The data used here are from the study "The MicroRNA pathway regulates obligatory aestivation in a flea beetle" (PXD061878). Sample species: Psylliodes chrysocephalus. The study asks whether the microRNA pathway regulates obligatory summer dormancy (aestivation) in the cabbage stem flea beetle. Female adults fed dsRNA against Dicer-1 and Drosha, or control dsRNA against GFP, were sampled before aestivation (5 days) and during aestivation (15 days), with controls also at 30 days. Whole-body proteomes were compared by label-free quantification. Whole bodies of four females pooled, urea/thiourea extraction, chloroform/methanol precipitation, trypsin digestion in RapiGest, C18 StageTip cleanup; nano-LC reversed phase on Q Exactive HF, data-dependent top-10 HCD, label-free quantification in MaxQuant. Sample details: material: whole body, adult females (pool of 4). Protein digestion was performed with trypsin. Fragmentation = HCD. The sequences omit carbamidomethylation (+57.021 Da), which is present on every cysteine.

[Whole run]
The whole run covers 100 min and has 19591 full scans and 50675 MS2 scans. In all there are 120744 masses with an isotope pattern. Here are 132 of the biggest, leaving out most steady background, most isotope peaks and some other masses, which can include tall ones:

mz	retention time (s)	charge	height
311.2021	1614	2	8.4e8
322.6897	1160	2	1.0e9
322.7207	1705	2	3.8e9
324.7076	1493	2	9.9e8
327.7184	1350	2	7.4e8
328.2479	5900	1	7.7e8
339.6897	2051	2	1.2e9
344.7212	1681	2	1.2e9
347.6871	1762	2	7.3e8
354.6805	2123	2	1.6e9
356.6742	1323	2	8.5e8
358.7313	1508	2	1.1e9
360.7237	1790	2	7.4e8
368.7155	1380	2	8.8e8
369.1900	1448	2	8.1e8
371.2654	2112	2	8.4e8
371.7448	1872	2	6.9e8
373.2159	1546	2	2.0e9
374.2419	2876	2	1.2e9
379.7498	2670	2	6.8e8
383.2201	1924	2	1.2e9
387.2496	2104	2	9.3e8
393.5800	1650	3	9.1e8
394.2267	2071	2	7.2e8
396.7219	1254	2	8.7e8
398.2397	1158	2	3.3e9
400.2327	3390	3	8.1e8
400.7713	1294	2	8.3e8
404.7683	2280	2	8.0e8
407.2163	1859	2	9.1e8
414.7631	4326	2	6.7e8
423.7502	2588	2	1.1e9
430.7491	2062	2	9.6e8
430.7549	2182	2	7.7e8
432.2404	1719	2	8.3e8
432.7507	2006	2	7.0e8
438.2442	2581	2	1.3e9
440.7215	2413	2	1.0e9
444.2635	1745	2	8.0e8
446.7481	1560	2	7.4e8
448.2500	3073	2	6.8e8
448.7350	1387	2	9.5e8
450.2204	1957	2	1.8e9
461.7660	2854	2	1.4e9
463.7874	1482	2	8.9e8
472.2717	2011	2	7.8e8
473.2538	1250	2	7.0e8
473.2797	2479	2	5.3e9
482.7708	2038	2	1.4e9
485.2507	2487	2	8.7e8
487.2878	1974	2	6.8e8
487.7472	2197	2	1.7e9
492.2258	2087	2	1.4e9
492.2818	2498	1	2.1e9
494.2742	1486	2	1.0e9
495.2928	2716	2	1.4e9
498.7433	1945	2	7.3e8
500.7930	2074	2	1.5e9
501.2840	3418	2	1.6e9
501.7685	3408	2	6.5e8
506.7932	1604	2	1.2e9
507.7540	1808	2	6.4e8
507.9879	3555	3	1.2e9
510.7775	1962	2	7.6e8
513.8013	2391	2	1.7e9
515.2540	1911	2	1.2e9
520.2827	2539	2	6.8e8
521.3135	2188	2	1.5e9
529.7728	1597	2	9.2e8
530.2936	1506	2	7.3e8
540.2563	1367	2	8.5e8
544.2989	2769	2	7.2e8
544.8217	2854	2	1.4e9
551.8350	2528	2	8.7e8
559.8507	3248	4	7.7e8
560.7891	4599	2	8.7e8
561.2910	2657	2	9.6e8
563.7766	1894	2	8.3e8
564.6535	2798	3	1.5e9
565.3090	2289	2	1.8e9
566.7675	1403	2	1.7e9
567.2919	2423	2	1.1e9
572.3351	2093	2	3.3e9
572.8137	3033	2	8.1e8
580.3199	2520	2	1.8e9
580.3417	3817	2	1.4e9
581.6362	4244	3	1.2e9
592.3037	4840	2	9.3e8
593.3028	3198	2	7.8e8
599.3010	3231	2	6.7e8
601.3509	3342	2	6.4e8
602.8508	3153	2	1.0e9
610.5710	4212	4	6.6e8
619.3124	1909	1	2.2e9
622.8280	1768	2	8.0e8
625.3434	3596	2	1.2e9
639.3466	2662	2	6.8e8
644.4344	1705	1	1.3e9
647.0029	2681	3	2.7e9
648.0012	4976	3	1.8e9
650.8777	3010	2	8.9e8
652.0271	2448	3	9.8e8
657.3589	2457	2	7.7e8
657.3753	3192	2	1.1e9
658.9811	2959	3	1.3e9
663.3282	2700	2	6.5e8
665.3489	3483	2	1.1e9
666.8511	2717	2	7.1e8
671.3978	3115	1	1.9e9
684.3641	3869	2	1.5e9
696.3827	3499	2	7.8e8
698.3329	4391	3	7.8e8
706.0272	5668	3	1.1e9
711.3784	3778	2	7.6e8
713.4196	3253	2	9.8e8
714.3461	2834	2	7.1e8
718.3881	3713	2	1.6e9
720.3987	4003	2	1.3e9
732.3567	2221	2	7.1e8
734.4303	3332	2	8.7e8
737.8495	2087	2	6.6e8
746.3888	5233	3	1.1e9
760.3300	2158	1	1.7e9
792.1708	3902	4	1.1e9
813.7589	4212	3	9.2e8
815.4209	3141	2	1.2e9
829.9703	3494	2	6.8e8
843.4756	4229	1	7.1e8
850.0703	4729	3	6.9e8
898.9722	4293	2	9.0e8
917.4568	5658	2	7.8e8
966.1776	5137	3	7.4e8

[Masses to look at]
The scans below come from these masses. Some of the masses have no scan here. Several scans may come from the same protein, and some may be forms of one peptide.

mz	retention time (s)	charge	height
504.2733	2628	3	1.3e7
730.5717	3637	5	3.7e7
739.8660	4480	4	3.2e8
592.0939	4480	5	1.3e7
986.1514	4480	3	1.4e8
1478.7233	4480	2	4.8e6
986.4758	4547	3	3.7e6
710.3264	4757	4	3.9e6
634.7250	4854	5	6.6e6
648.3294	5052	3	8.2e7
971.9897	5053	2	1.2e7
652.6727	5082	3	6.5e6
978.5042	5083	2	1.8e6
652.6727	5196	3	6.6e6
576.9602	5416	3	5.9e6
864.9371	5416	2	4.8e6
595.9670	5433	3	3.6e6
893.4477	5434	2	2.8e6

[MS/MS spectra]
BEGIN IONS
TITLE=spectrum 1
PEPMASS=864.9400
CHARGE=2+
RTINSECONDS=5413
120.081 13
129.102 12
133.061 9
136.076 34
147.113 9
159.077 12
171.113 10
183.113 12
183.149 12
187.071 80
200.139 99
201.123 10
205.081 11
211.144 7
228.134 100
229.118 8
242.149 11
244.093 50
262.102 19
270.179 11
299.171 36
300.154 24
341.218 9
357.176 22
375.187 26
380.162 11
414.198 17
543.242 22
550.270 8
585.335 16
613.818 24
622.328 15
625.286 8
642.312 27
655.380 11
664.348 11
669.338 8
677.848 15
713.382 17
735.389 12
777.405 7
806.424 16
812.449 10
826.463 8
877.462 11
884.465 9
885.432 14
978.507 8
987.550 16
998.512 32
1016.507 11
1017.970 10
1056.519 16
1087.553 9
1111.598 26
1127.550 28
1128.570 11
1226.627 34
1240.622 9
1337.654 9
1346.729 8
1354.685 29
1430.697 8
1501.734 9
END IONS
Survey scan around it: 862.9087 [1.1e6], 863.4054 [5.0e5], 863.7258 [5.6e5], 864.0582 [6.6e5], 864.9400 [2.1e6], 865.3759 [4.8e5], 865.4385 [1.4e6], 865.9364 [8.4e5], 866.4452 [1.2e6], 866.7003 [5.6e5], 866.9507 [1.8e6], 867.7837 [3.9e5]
Sequences that fit:
  NLADEVKDLLDQIGEG [firm, 99%]
Matched peaks: 205.08 [y2], 262.10 [y3], 375.19 [y4], 1087.55 [y10], 1430.70 [y13], 1501.73 [y14], 228.13 [b2], 299.17 [b3], 414.20 [b4], 543.24 [b5], 642.31 [b6], 885.43 [b8], 998.51 [b9], 1111.60 [b10], 1226.63 [b11], 613.82 [b11++], 1354.69 [b12], 677.85 [b12++], 187.07 [y2-H2O], 244.09 [y3-H2O], 357.18 [y4-H2O], 625.29 [b6-NH3], 1337.65 [b12-NH3], 669.34 [b12-NH3++], 200.14 [a2], 171.11 [int(IG)], 201.12 [int(EV-CO)], 229.12 [int(EV)], 242.15 [int(QI)], 300.15 [int(LAD)]

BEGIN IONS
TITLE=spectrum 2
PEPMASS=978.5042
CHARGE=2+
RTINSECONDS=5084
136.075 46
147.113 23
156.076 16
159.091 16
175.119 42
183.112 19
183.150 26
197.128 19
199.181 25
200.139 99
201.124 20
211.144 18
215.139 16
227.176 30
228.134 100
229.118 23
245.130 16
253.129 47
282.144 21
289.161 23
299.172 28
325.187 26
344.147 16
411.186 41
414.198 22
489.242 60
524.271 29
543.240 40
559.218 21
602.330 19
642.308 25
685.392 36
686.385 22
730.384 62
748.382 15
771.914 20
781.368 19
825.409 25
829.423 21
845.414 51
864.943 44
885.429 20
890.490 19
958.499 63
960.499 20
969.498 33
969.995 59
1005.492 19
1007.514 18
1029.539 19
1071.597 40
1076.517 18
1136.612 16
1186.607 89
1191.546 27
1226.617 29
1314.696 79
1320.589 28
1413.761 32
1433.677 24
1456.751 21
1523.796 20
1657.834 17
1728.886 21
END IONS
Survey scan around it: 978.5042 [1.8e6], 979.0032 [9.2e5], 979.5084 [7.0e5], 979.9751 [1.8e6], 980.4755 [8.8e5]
Against scan 1, the neutral mass is about 227.13 Da heavier. The peaks in common include that scan's b2, b3, b4, b5, b6, b8 and b11. Moved by the same mass: that scan's y3 to 489.24 (y5 here), y4 to 602.33 (y6 here), y10 to 1314.70 (y12 here), y13 to 1657.83 (y15 here), y14 to 1728.89 (y16 here).
Sequences that fit:
  NLADEVKDLLDQIGE(me)GGR [good, 85%]
  anything else [speculative, 15%]
Matched peaks: 175.12 [y1], 289.16 [y3], 489.24 [y5], 602.33 [y6], 730.38 [y7], 845.41 [y8], 958.50 [y9], 1071.60 [y10], 1186.61 [y11], 1314.70 [y12], 1413.76 [y13], 771.91 [y14++], 1657.83 [y15], 829.42 [y15++], 1728.89 [y16], 864.94 [y16++], 228.13 [b2], 299.17 [b3], 414.20 [b4], 543.24 [b5], 642.31 [b6], 885.43 [b8], 1226.62 [b11], 282.14 [b3-NH3], 825.41 [b15-H2O++], 200.14 [a2], 969.50 [precursor-H2O++], 970.00 [precursor-NH3++], 199.18 [int(LL-CO)], 201.12 [int(EV-CO)], 227.18 [int(LL)], 229.12 [int(EV)], 344.15 [int(DEV)]

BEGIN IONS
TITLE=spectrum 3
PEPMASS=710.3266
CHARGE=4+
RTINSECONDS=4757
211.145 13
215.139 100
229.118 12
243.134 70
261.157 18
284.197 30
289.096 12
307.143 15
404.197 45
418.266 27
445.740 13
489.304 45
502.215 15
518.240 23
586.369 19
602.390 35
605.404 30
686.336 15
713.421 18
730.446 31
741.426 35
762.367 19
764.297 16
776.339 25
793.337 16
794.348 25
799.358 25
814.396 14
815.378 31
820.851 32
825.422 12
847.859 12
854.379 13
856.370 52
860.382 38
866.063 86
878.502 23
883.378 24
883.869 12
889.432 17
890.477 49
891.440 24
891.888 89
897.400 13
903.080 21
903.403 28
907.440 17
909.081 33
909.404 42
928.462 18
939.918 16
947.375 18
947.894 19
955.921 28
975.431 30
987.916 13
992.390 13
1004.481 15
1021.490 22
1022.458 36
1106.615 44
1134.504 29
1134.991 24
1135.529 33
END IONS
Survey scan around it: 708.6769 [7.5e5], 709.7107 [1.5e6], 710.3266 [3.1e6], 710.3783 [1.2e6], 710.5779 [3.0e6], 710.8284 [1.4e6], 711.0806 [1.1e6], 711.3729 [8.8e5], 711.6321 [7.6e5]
Sequences that fit:
  LEAEKDELQAALEEAEAALEQEENK plus a calcium ion in place of two protons (+37.947 Da), site not determined [good, 90%]
Matched peaks: 261.16 [y2], 776.34 [y6], 889.43 [y7], 764.30 [y13++], 820.85 [y14++], 856.37 [y15++], 891.89 [y16++], 955.92 [y17++], 1134.50 [y20++], 799.36 [y21+++], 866.06 [y23+++], 909.08 [y24+++], 243.13 [b2], 686.34 [b6], 815.38 [b7], 928.46 [b8], 939.92 [b17++], 975.43 [b18++], 502.22 [y4-NH3], 847.86 [y15-NH3++], 883.38 [y16-NH3++], 215.14 [a2]

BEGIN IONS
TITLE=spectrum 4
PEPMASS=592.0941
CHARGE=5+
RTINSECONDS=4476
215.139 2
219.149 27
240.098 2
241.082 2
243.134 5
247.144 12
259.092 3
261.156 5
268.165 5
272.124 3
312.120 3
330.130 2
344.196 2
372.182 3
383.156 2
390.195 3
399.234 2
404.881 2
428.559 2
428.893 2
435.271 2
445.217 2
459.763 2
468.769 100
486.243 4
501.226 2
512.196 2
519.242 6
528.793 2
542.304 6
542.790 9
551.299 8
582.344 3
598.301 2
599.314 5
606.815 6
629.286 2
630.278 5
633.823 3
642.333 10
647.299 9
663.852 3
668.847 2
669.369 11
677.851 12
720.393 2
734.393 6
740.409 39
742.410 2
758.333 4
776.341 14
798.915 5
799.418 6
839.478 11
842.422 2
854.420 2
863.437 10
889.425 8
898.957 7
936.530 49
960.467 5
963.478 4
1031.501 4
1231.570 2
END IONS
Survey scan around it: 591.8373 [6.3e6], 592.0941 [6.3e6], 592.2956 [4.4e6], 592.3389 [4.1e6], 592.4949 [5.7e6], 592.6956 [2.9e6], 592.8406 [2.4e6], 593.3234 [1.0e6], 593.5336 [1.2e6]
Against scan 3, the neutral mass is about 118.16 Da heavier. Shared peaks include scan 3's y2, y6 and y7.
Sequences that fit:
  RLEAEKDELQAALEEAEAALEQEENK [firm, 99%]
Matched peaks: 261.16 [y2], 390.20 [y3], 519.24 [y4], 647.30 [y5], 776.34 [y6], 889.43 [y7], 445.22 [y7++], 960.47 [y8], 1031.50 [y9], 1231.57 [y11], 399.23 [b3], 599.31 [b5], 486.24 [b8++], 542.79 [b9++], 606.82 [b10++], 404.88 [b10+++], 642.33 [b11++], 428.56 [b11+++], 677.85 [b12++], 734.39 [b13++], 798.92 [b14++], 863.44 [b15++], 898.96 [b16++], 963.48 [b17++], 501.23 [y4-H2O], 629.29 [y5-H2O], 630.28 [y5-NH3], 758.33 [y6-H2O], 598.30 [b10-NH3++], 633.82 [b11-NH3++], 668.85 [b12-H2O++], 272.12 [int(AEA)], 312.12 [int(EAE-H2O)], 330.13 [int(EAE)], 428.89 [b11+++ 13C], 799.42 [b14++ 13C]

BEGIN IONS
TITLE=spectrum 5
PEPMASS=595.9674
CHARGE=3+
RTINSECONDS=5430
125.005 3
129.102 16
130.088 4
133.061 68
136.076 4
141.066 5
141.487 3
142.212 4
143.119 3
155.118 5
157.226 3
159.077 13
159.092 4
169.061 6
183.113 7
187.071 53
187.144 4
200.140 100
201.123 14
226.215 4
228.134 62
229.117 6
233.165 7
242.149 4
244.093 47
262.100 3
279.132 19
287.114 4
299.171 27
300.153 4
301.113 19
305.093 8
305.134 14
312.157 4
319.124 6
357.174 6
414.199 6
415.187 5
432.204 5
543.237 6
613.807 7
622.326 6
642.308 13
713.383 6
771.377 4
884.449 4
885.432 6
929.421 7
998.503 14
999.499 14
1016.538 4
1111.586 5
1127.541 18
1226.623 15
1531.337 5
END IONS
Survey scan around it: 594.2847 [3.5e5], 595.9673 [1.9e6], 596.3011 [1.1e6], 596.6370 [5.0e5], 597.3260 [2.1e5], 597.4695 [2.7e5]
Relative to scan 1, the neutral mass is about 57.01 Da heavier. The peaks in common include scan 1's b4, b5, b6, b8, b9, b10, b11 and b11++. Shifted by that mass: scan 1's y2 to 262.10 (y3 here), y3 to 319.12 (y4 here), y4 to 432.20 (y5 here).
Sequences that fit:
  NLADEVKDLLDQIGEGG [firm, 99%]
Matched peaks: 133.06 [y2], 262.10 [y3], 319.12 [y4], 432.20 [y5], 622.33 [y12++], 228.13 [b2], 299.17 [b3], 414.20 [b4], 543.24 [b5], 642.31 [b6], 885.43 [b8], 998.50 [b9], 1111.59 [b10], 1226.62 [b11], 613.81 [b11++], 244.09 [y3-H2O], 301.11 [y4-H2O], 884.45 [y9-NH3], 1127.54 [y11-NH3], 771.38 [y15-NH3++], 200.14 [a2], 159.08 [int(AD-CO)], 187.07 [int(AD)], 201.12 [int(EV-CO)], 229.12 [int(EV)], 242.15 [int(QI)], 300.15 [int(LAD)], 357.17 [int(LDQ)], 999.50 [b9 13C]

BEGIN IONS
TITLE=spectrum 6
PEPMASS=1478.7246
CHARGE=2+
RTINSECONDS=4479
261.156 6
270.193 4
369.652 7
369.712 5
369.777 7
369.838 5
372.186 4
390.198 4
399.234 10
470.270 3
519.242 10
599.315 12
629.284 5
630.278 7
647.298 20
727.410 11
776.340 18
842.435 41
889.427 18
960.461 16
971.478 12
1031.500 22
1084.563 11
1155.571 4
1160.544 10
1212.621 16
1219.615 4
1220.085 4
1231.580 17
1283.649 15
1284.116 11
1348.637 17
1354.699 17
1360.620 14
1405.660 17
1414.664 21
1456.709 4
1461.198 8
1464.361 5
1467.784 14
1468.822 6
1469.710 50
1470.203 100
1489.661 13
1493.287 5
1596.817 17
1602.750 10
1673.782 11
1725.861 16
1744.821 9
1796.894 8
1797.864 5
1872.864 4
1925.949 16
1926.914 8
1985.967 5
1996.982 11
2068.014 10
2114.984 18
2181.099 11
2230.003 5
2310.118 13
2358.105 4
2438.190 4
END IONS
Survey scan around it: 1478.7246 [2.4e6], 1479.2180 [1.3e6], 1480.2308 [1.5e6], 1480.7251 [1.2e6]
Same neutral mass as scan 4, in a different charge state and at about the same time. Recurring here: that scan's y3, y4, y5, y6, y7, y8, y9 and y11.
Sequences that fit:
  RLEAEKDELQAALEEAEAALEQEENK [firm, 99%]
Matched peaks: 261.16 [y2], 390.20 [y3], 519.24 [y4], 647.30 [y5], 776.34 [y6], 889.43 [y7], 960.46 [y8], 1031.50 [y9], 1160.54 [y10], 1231.58 [y11], 1360.62 [y12], 1489.66 [y13], 1602.75 [y14], 1673.78 [y15], 1744.82 [y16], 1872.86 [y17], 1985.97 [y18], 2114.98 [y19], 2230.00 [y20], 2358.11 [y21], 270.19 [b2], 399.23 [b3], 470.27 [b4], 599.32 [b5], 727.41 [b6], 842.44 [b7], 971.48 [b8], 1084.56 [b9], 1212.62 [b10], 1283.65 [b11], 1354.70 [b12], 1467.78 [b13], 1596.82 [b14], 1725.86 [b15], 1796.89 [b16], 1925.95 [b17], 1996.98 [b18], 2068.01 [b19], 2181.10 [b20], 2310.12 [b21], 1155.57 [b21++], 2438.19 [b22], 1219.62 [b22++], 1284.12 [b23++], 1348.64 [b24++], 1405.66 [b25++], 372.19 [y3-H2O], 629.28 [y5-H2O], 630.28 [y5-NH3], 1469.71 [precursor-H2O++], 1470.20 [precursor-NH3++]

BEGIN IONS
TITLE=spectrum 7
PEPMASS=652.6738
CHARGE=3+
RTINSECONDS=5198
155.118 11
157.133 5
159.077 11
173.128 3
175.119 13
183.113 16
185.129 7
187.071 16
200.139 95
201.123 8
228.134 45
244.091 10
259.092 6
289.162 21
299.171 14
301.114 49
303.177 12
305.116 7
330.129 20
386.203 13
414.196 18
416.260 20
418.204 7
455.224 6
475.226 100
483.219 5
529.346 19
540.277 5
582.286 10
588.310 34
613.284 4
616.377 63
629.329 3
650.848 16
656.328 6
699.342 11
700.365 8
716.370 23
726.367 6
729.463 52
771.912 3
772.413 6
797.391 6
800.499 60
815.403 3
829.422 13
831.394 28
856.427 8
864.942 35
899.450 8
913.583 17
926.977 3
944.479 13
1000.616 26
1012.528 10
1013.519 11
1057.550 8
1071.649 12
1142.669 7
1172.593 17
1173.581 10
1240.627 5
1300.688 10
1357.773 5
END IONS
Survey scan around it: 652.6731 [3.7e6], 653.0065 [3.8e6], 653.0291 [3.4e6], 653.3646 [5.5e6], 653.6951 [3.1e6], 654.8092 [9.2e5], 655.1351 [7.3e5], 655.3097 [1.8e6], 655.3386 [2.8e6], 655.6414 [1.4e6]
The same neutral mass as scan 2, in a different charge state, but 2 min later. A modification may sit on another residue here, which would move the fragments between the two sites. The peaks in common include scan 2's b2, b3, b4, y1, y3, y14++, y15++ and y16++.
Sequences that fit:
  NLADE(me)VKDLLDQIGEGGR [good, 85%]
  anything else [speculative, 15%]
Matched peaks: 175.12 [y1], 289.16 [y3], 418.20 [y4], 475.23 [y5], 588.31 [y6], 716.37 [y7], 831.39 [y8], 944.48 [y9], 1172.59 [y11], 1300.69 [y12], 650.85 [y12++], 771.91 [y14++], 829.42 [y15++], 864.94 [y16++], 228.13 [b2], 299.17 [b3], 414.20 [b4], 656.33 [b6], 899.45 [b8], 1012.53 [b9], 1240.63 [b11], 699.34 [y7-NH3], 856.43 [y16-NH3++], 200.14 [a2], 386.20 [a4], 157.13 [int(LA-CO)], 159.08 [int(AD-CO)], 185.13 [int(LA)], 187.07 [int(AD)], 244.09 [int(DQ)], 259.09 [int(DE(me))], 301.11 [int(GEGG)], 330.13 [int(ADE(me))]

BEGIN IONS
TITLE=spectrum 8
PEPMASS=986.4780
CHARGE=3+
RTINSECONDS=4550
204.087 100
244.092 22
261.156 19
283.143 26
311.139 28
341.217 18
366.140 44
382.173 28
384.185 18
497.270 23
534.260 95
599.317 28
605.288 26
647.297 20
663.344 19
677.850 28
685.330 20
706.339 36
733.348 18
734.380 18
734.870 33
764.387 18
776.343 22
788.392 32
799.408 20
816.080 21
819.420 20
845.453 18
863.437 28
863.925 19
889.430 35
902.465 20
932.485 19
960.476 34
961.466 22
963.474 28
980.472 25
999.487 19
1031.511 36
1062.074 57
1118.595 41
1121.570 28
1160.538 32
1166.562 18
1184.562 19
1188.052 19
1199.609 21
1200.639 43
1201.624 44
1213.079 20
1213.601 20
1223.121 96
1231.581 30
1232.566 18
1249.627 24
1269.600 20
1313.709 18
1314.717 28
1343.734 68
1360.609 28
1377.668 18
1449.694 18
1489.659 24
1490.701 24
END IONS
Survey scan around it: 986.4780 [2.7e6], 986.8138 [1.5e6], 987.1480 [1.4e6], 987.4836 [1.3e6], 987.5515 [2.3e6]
Against scan 6, this peptide measures about 0.98 Da heavier. Shared peaks include scan 6's y6, y7, y8, y9, y10, y11, y12 and y13. Moved by the same mass: that scan's b10 to 1213.60.
Sequences that fit:
  RLEAEKDELQ(deam)AALEEAEAALEQEENK [fair, 80%]
  anything else [speculative, 20%]
Matched peaks: 261.16 [y2], 647.30 [y5], 776.34 [y6], 889.43 [y7], 960.48 [y8], 1031.51 [y9], 1160.54 [y10], 1231.58 [y11], 1360.61 [y12], 1489.66 [y13], 599.32 [b5], 1213.60 [b10], 799.41 [b14++], 863.93 [b15++], 999.49 [b18++], 980.47 [precursor-H2O+++]

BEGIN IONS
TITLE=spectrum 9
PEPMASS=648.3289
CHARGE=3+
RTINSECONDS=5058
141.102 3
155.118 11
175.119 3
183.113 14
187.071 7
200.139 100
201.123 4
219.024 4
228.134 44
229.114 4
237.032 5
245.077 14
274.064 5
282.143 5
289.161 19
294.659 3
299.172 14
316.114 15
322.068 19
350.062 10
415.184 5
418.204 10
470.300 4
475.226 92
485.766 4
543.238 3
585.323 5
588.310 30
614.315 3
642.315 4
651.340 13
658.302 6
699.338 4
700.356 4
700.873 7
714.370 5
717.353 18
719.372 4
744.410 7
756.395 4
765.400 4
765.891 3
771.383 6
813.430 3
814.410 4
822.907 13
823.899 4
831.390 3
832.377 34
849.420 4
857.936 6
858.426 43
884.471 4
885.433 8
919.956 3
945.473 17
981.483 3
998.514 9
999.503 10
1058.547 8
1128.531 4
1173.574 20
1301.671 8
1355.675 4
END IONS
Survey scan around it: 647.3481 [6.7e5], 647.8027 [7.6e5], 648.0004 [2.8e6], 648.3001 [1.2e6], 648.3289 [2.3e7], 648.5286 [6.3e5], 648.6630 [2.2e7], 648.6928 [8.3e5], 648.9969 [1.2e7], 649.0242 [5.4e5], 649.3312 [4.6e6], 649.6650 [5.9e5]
Compared with scan 2, this peptide measures about 13.03 Da lighter. Recurring here: that scan's b2, b3, b5, b6, b8, y1 and y3. Moved by the same mass: scan 2's y7 to 717.35, y8 to 832.38, y9 to 945.47, y10 to 1058.55, y11 to 1173.57.
Sequences that fit:
  NLADEVKDLLDQ(deam)IGEGGR [firm, 99%]
Matched peaks: 175.12 [y1], 289.16 [y3], 418.20 [y4], 475.23 [y5], 588.31 [y6], 294.66 [y6++], 717.35 [y7], 832.38 [y8], 945.47 [y9], 1058.55 [y10], 1173.57 [y11], 1301.67 [y12], 651.34 [y12++], 700.87 [y13++], 765.40 [y14++], 822.91 [y15++], 858.43 [y16++], 228.13 [b2], 299.17 [b3], 543.24 [b5], 642.32 [b6], 885.43 [b8], 998.51 [b9], 1355.68 [b12], 229.11 [y5-H2O++], 699.34 [y7-H2O], 756.40 [y14-H2O++], 849.42 [y16-H2O++], 282.14 [b3-NH3], 981.48 [b9-NH3], 200.14 [a2], 614.32 [a6], 187.07 [int(AD)], 245.08 [int(DE)], 316.11 [int(ADE)], 415.18 [int(ADEV)], 470.30 [int(KDLL)]

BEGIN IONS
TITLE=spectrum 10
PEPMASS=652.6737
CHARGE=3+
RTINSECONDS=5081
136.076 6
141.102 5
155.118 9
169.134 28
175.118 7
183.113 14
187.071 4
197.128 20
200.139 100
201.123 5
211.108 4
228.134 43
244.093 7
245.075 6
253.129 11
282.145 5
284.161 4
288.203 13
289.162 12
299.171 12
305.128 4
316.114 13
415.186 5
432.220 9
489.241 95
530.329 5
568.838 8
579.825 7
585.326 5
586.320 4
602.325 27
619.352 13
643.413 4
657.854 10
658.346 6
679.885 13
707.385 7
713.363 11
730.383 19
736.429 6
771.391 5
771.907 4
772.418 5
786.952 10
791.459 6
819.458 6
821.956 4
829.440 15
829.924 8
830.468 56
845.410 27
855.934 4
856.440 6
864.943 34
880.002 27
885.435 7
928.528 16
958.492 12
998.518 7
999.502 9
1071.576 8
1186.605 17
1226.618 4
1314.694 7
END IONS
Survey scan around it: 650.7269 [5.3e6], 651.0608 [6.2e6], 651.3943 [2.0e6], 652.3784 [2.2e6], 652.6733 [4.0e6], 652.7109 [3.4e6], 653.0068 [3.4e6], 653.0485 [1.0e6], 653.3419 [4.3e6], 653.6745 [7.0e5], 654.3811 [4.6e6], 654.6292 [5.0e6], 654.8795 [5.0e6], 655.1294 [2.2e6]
Same precursor as scan 7, but 2 min earlier. A modification may sit on another residue here, which would move the fragments between the two sites. The peaks in common include that scan's b2, b3, y1, y3, y14++ and y16++.
Sequences that fit:
  NLADEVKDLLDQIGE(me)GGR [good, 90%]
Matched peaks: 175.12 [y1], 289.16 [y3], 432.22 [y4], 489.24 [y5], 602.33 [y6], 730.38 [y7], 845.41 [y8], 958.49 [y9], 1071.58 [y10], 1186.61 [y11], 1314.69 [y12], 657.85 [y12++], 707.39 [y13++], 771.91 [y14++], 864.94 [y16++], 228.13 [b2], 299.17 [b3], 885.44 [b8], 998.52 [b9], 1226.62 [b11], 713.36 [y7-NH3], 855.93 [y16-H2O++], 211.11 [b2-NH3], 282.15 [b3-NH3], 200.14 [a2], 187.07 [int(AD)], 244.09 [int(DQ)], 245.08 [int(DE)], 316.11 [int(ADE)], 856.44 [y16-H2O++ 13C]

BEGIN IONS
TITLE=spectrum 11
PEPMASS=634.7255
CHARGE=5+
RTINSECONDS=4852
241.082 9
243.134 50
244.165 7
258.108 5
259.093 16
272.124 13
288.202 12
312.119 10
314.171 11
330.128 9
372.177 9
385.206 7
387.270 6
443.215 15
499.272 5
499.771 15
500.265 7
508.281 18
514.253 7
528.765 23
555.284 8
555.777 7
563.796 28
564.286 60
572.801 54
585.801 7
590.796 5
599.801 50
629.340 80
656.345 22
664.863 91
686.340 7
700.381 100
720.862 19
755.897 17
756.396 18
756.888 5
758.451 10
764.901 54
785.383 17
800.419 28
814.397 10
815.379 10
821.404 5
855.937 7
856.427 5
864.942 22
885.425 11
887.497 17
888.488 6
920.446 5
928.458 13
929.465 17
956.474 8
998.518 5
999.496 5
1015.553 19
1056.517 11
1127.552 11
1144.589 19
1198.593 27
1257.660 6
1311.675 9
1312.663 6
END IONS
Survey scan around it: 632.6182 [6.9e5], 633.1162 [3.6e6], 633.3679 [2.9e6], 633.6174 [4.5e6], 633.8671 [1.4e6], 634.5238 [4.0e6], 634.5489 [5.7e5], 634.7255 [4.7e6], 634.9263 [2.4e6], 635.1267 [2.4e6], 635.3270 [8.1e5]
Sequences that fit:
  LEAEKDELQAALEEAEAALEQEENKVLR picked at isotope +1 [firm, 99%]
Matched peaks: 288.20 [y2], 387.27 [y3], 758.45 [y6], 887.50 [y7], 1015.55 [y8], 508.28 [y8++], 1144.59 [y9], 572.80 [y9++], 629.34 [y10++], 664.86 [y11++], 700.38 [y12++], 764.90 [y13++], 800.42 [y14++], 864.94 [y15++], 929.47 [y16++], 243.13 [b2], 314.17 [b3], 443.22 [b4], 686.34 [b6], 815.38 [b7], 928.46 [b8], 1056.52 [b9], 528.77 [b9++], 1127.55 [b10], 564.29 [b10++], 1198.59 [b11], 599.80 [b11++], 1311.68 [b12], 656.35 [b12++], 720.86 [b13++], 785.38 [b14++], 885.43 [b16++], 956.47 [b18++], 998.52 [y8-NH3], 499.27 [y8-H2O++], 499.77 [y8-NH3++], 563.80 [y9-H2O++], 755.90 [y13-H2O++], 756.40 [y13-NH3++], 855.94 [y15-H2O++], 856.43 [y15-NH3++], 920.45 [y16-H2O++], 555.28 [b10-H2O++], 555.78 [b10-NH3++], 590.80 [b11-H2O++], 241.08 [int(EE-H2O)], 258.11 [int(EQ)], 259.09 [int(EE)], 272.12 [int(AEA)], 312.12 [int(EAE-H2O)], 330.13 [int(EAE)], 372.18 [int(LEE)], 385.21 [int(AALE)]

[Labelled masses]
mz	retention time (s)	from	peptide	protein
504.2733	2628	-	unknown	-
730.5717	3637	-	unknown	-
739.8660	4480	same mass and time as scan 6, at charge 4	RLEAEKDELQAALEEAEAALEQEENK	Myosin heavy chain, muscle (A0A9P0CBR1)
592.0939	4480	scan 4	RLEAEKDELQAALEEAEAALEQEENK	Myosin heavy chain, muscle (A0A9P0CBR1)
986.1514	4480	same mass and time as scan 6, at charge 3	RLEAEKDELQAALEEAEAALEQEENK	Myosin heavy chain, muscle (A0A9P0CBR1)
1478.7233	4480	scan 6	RLEAEKDELQAALEEAEAALEQEENK	Myosin heavy chain, muscle (A0A9P0CBR1)
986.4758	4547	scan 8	RLEAEKDELQ(deam)AALEEAEAALEQEENK (uncertain)	Myosin heavy chain, muscle (A0A9P0CBR1), if the peptide is right
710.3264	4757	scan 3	LEAEKDELQAALEEAEAALEQEENK with a calcium ion in place of two protons (+37.947 Da); the site is not settled	Myosin heavy chain, muscle (A0A9P0CBR1)
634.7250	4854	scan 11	LEAEKDELQAALEEAEAALEQEENKVLR picked at isotope +1	Myosin heavy chain, muscle (A0A9P0CBR1)
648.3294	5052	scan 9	NLADEVKDLLDQ(deam)IGEGGR	Myosin heavy chain, muscle (A0A9P0CBR1)
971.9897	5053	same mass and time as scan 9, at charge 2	NLADEVKDLLDQ(deam)IGEGGR	Myosin heavy chain, muscle (A0A9P0CBR1)
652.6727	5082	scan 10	NLADEVKDLLDQIGE(me)GGR	Myosin heavy chain, muscle (A0A9P0CBR1)
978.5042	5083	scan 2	NLADEVKDLLDQIGE(me)GGR	Myosin heavy chain, muscle (A0A9P0CBR1)
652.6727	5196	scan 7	NLADE(me)VKDLLDQIGEGGR	Myosin heavy chain, muscle (A0A9P0CBR1)
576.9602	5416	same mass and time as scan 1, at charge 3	NLADEVKDLLDQIGEG	Myosin heavy chain, muscle (A0A9P0CBR1)
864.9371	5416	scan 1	NLADEVKDLLDQIGEG	Myosin heavy chain, muscle (A0A9P0CBR1)
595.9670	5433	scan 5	NLADEVKDLLDQIGEGG	Myosin heavy chain, muscle (A0A9P0CBR1)
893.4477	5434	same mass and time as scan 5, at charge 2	NLADEVKDLLDQIGEGG	Myosin heavy chain, muscle (A0A9P0CBR1)

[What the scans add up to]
- Scans 1, 2, 3, 4, 5, 6, 7, 9, 10 and 11: 6 peptides of Myosin heavy chain, muscle (PSYICH_LOCUS1747, A0A9P0CBR1). These scans cover residues 1501-1518 and 1529-1557 of its 1962 residues. Scan 8 may belong here too.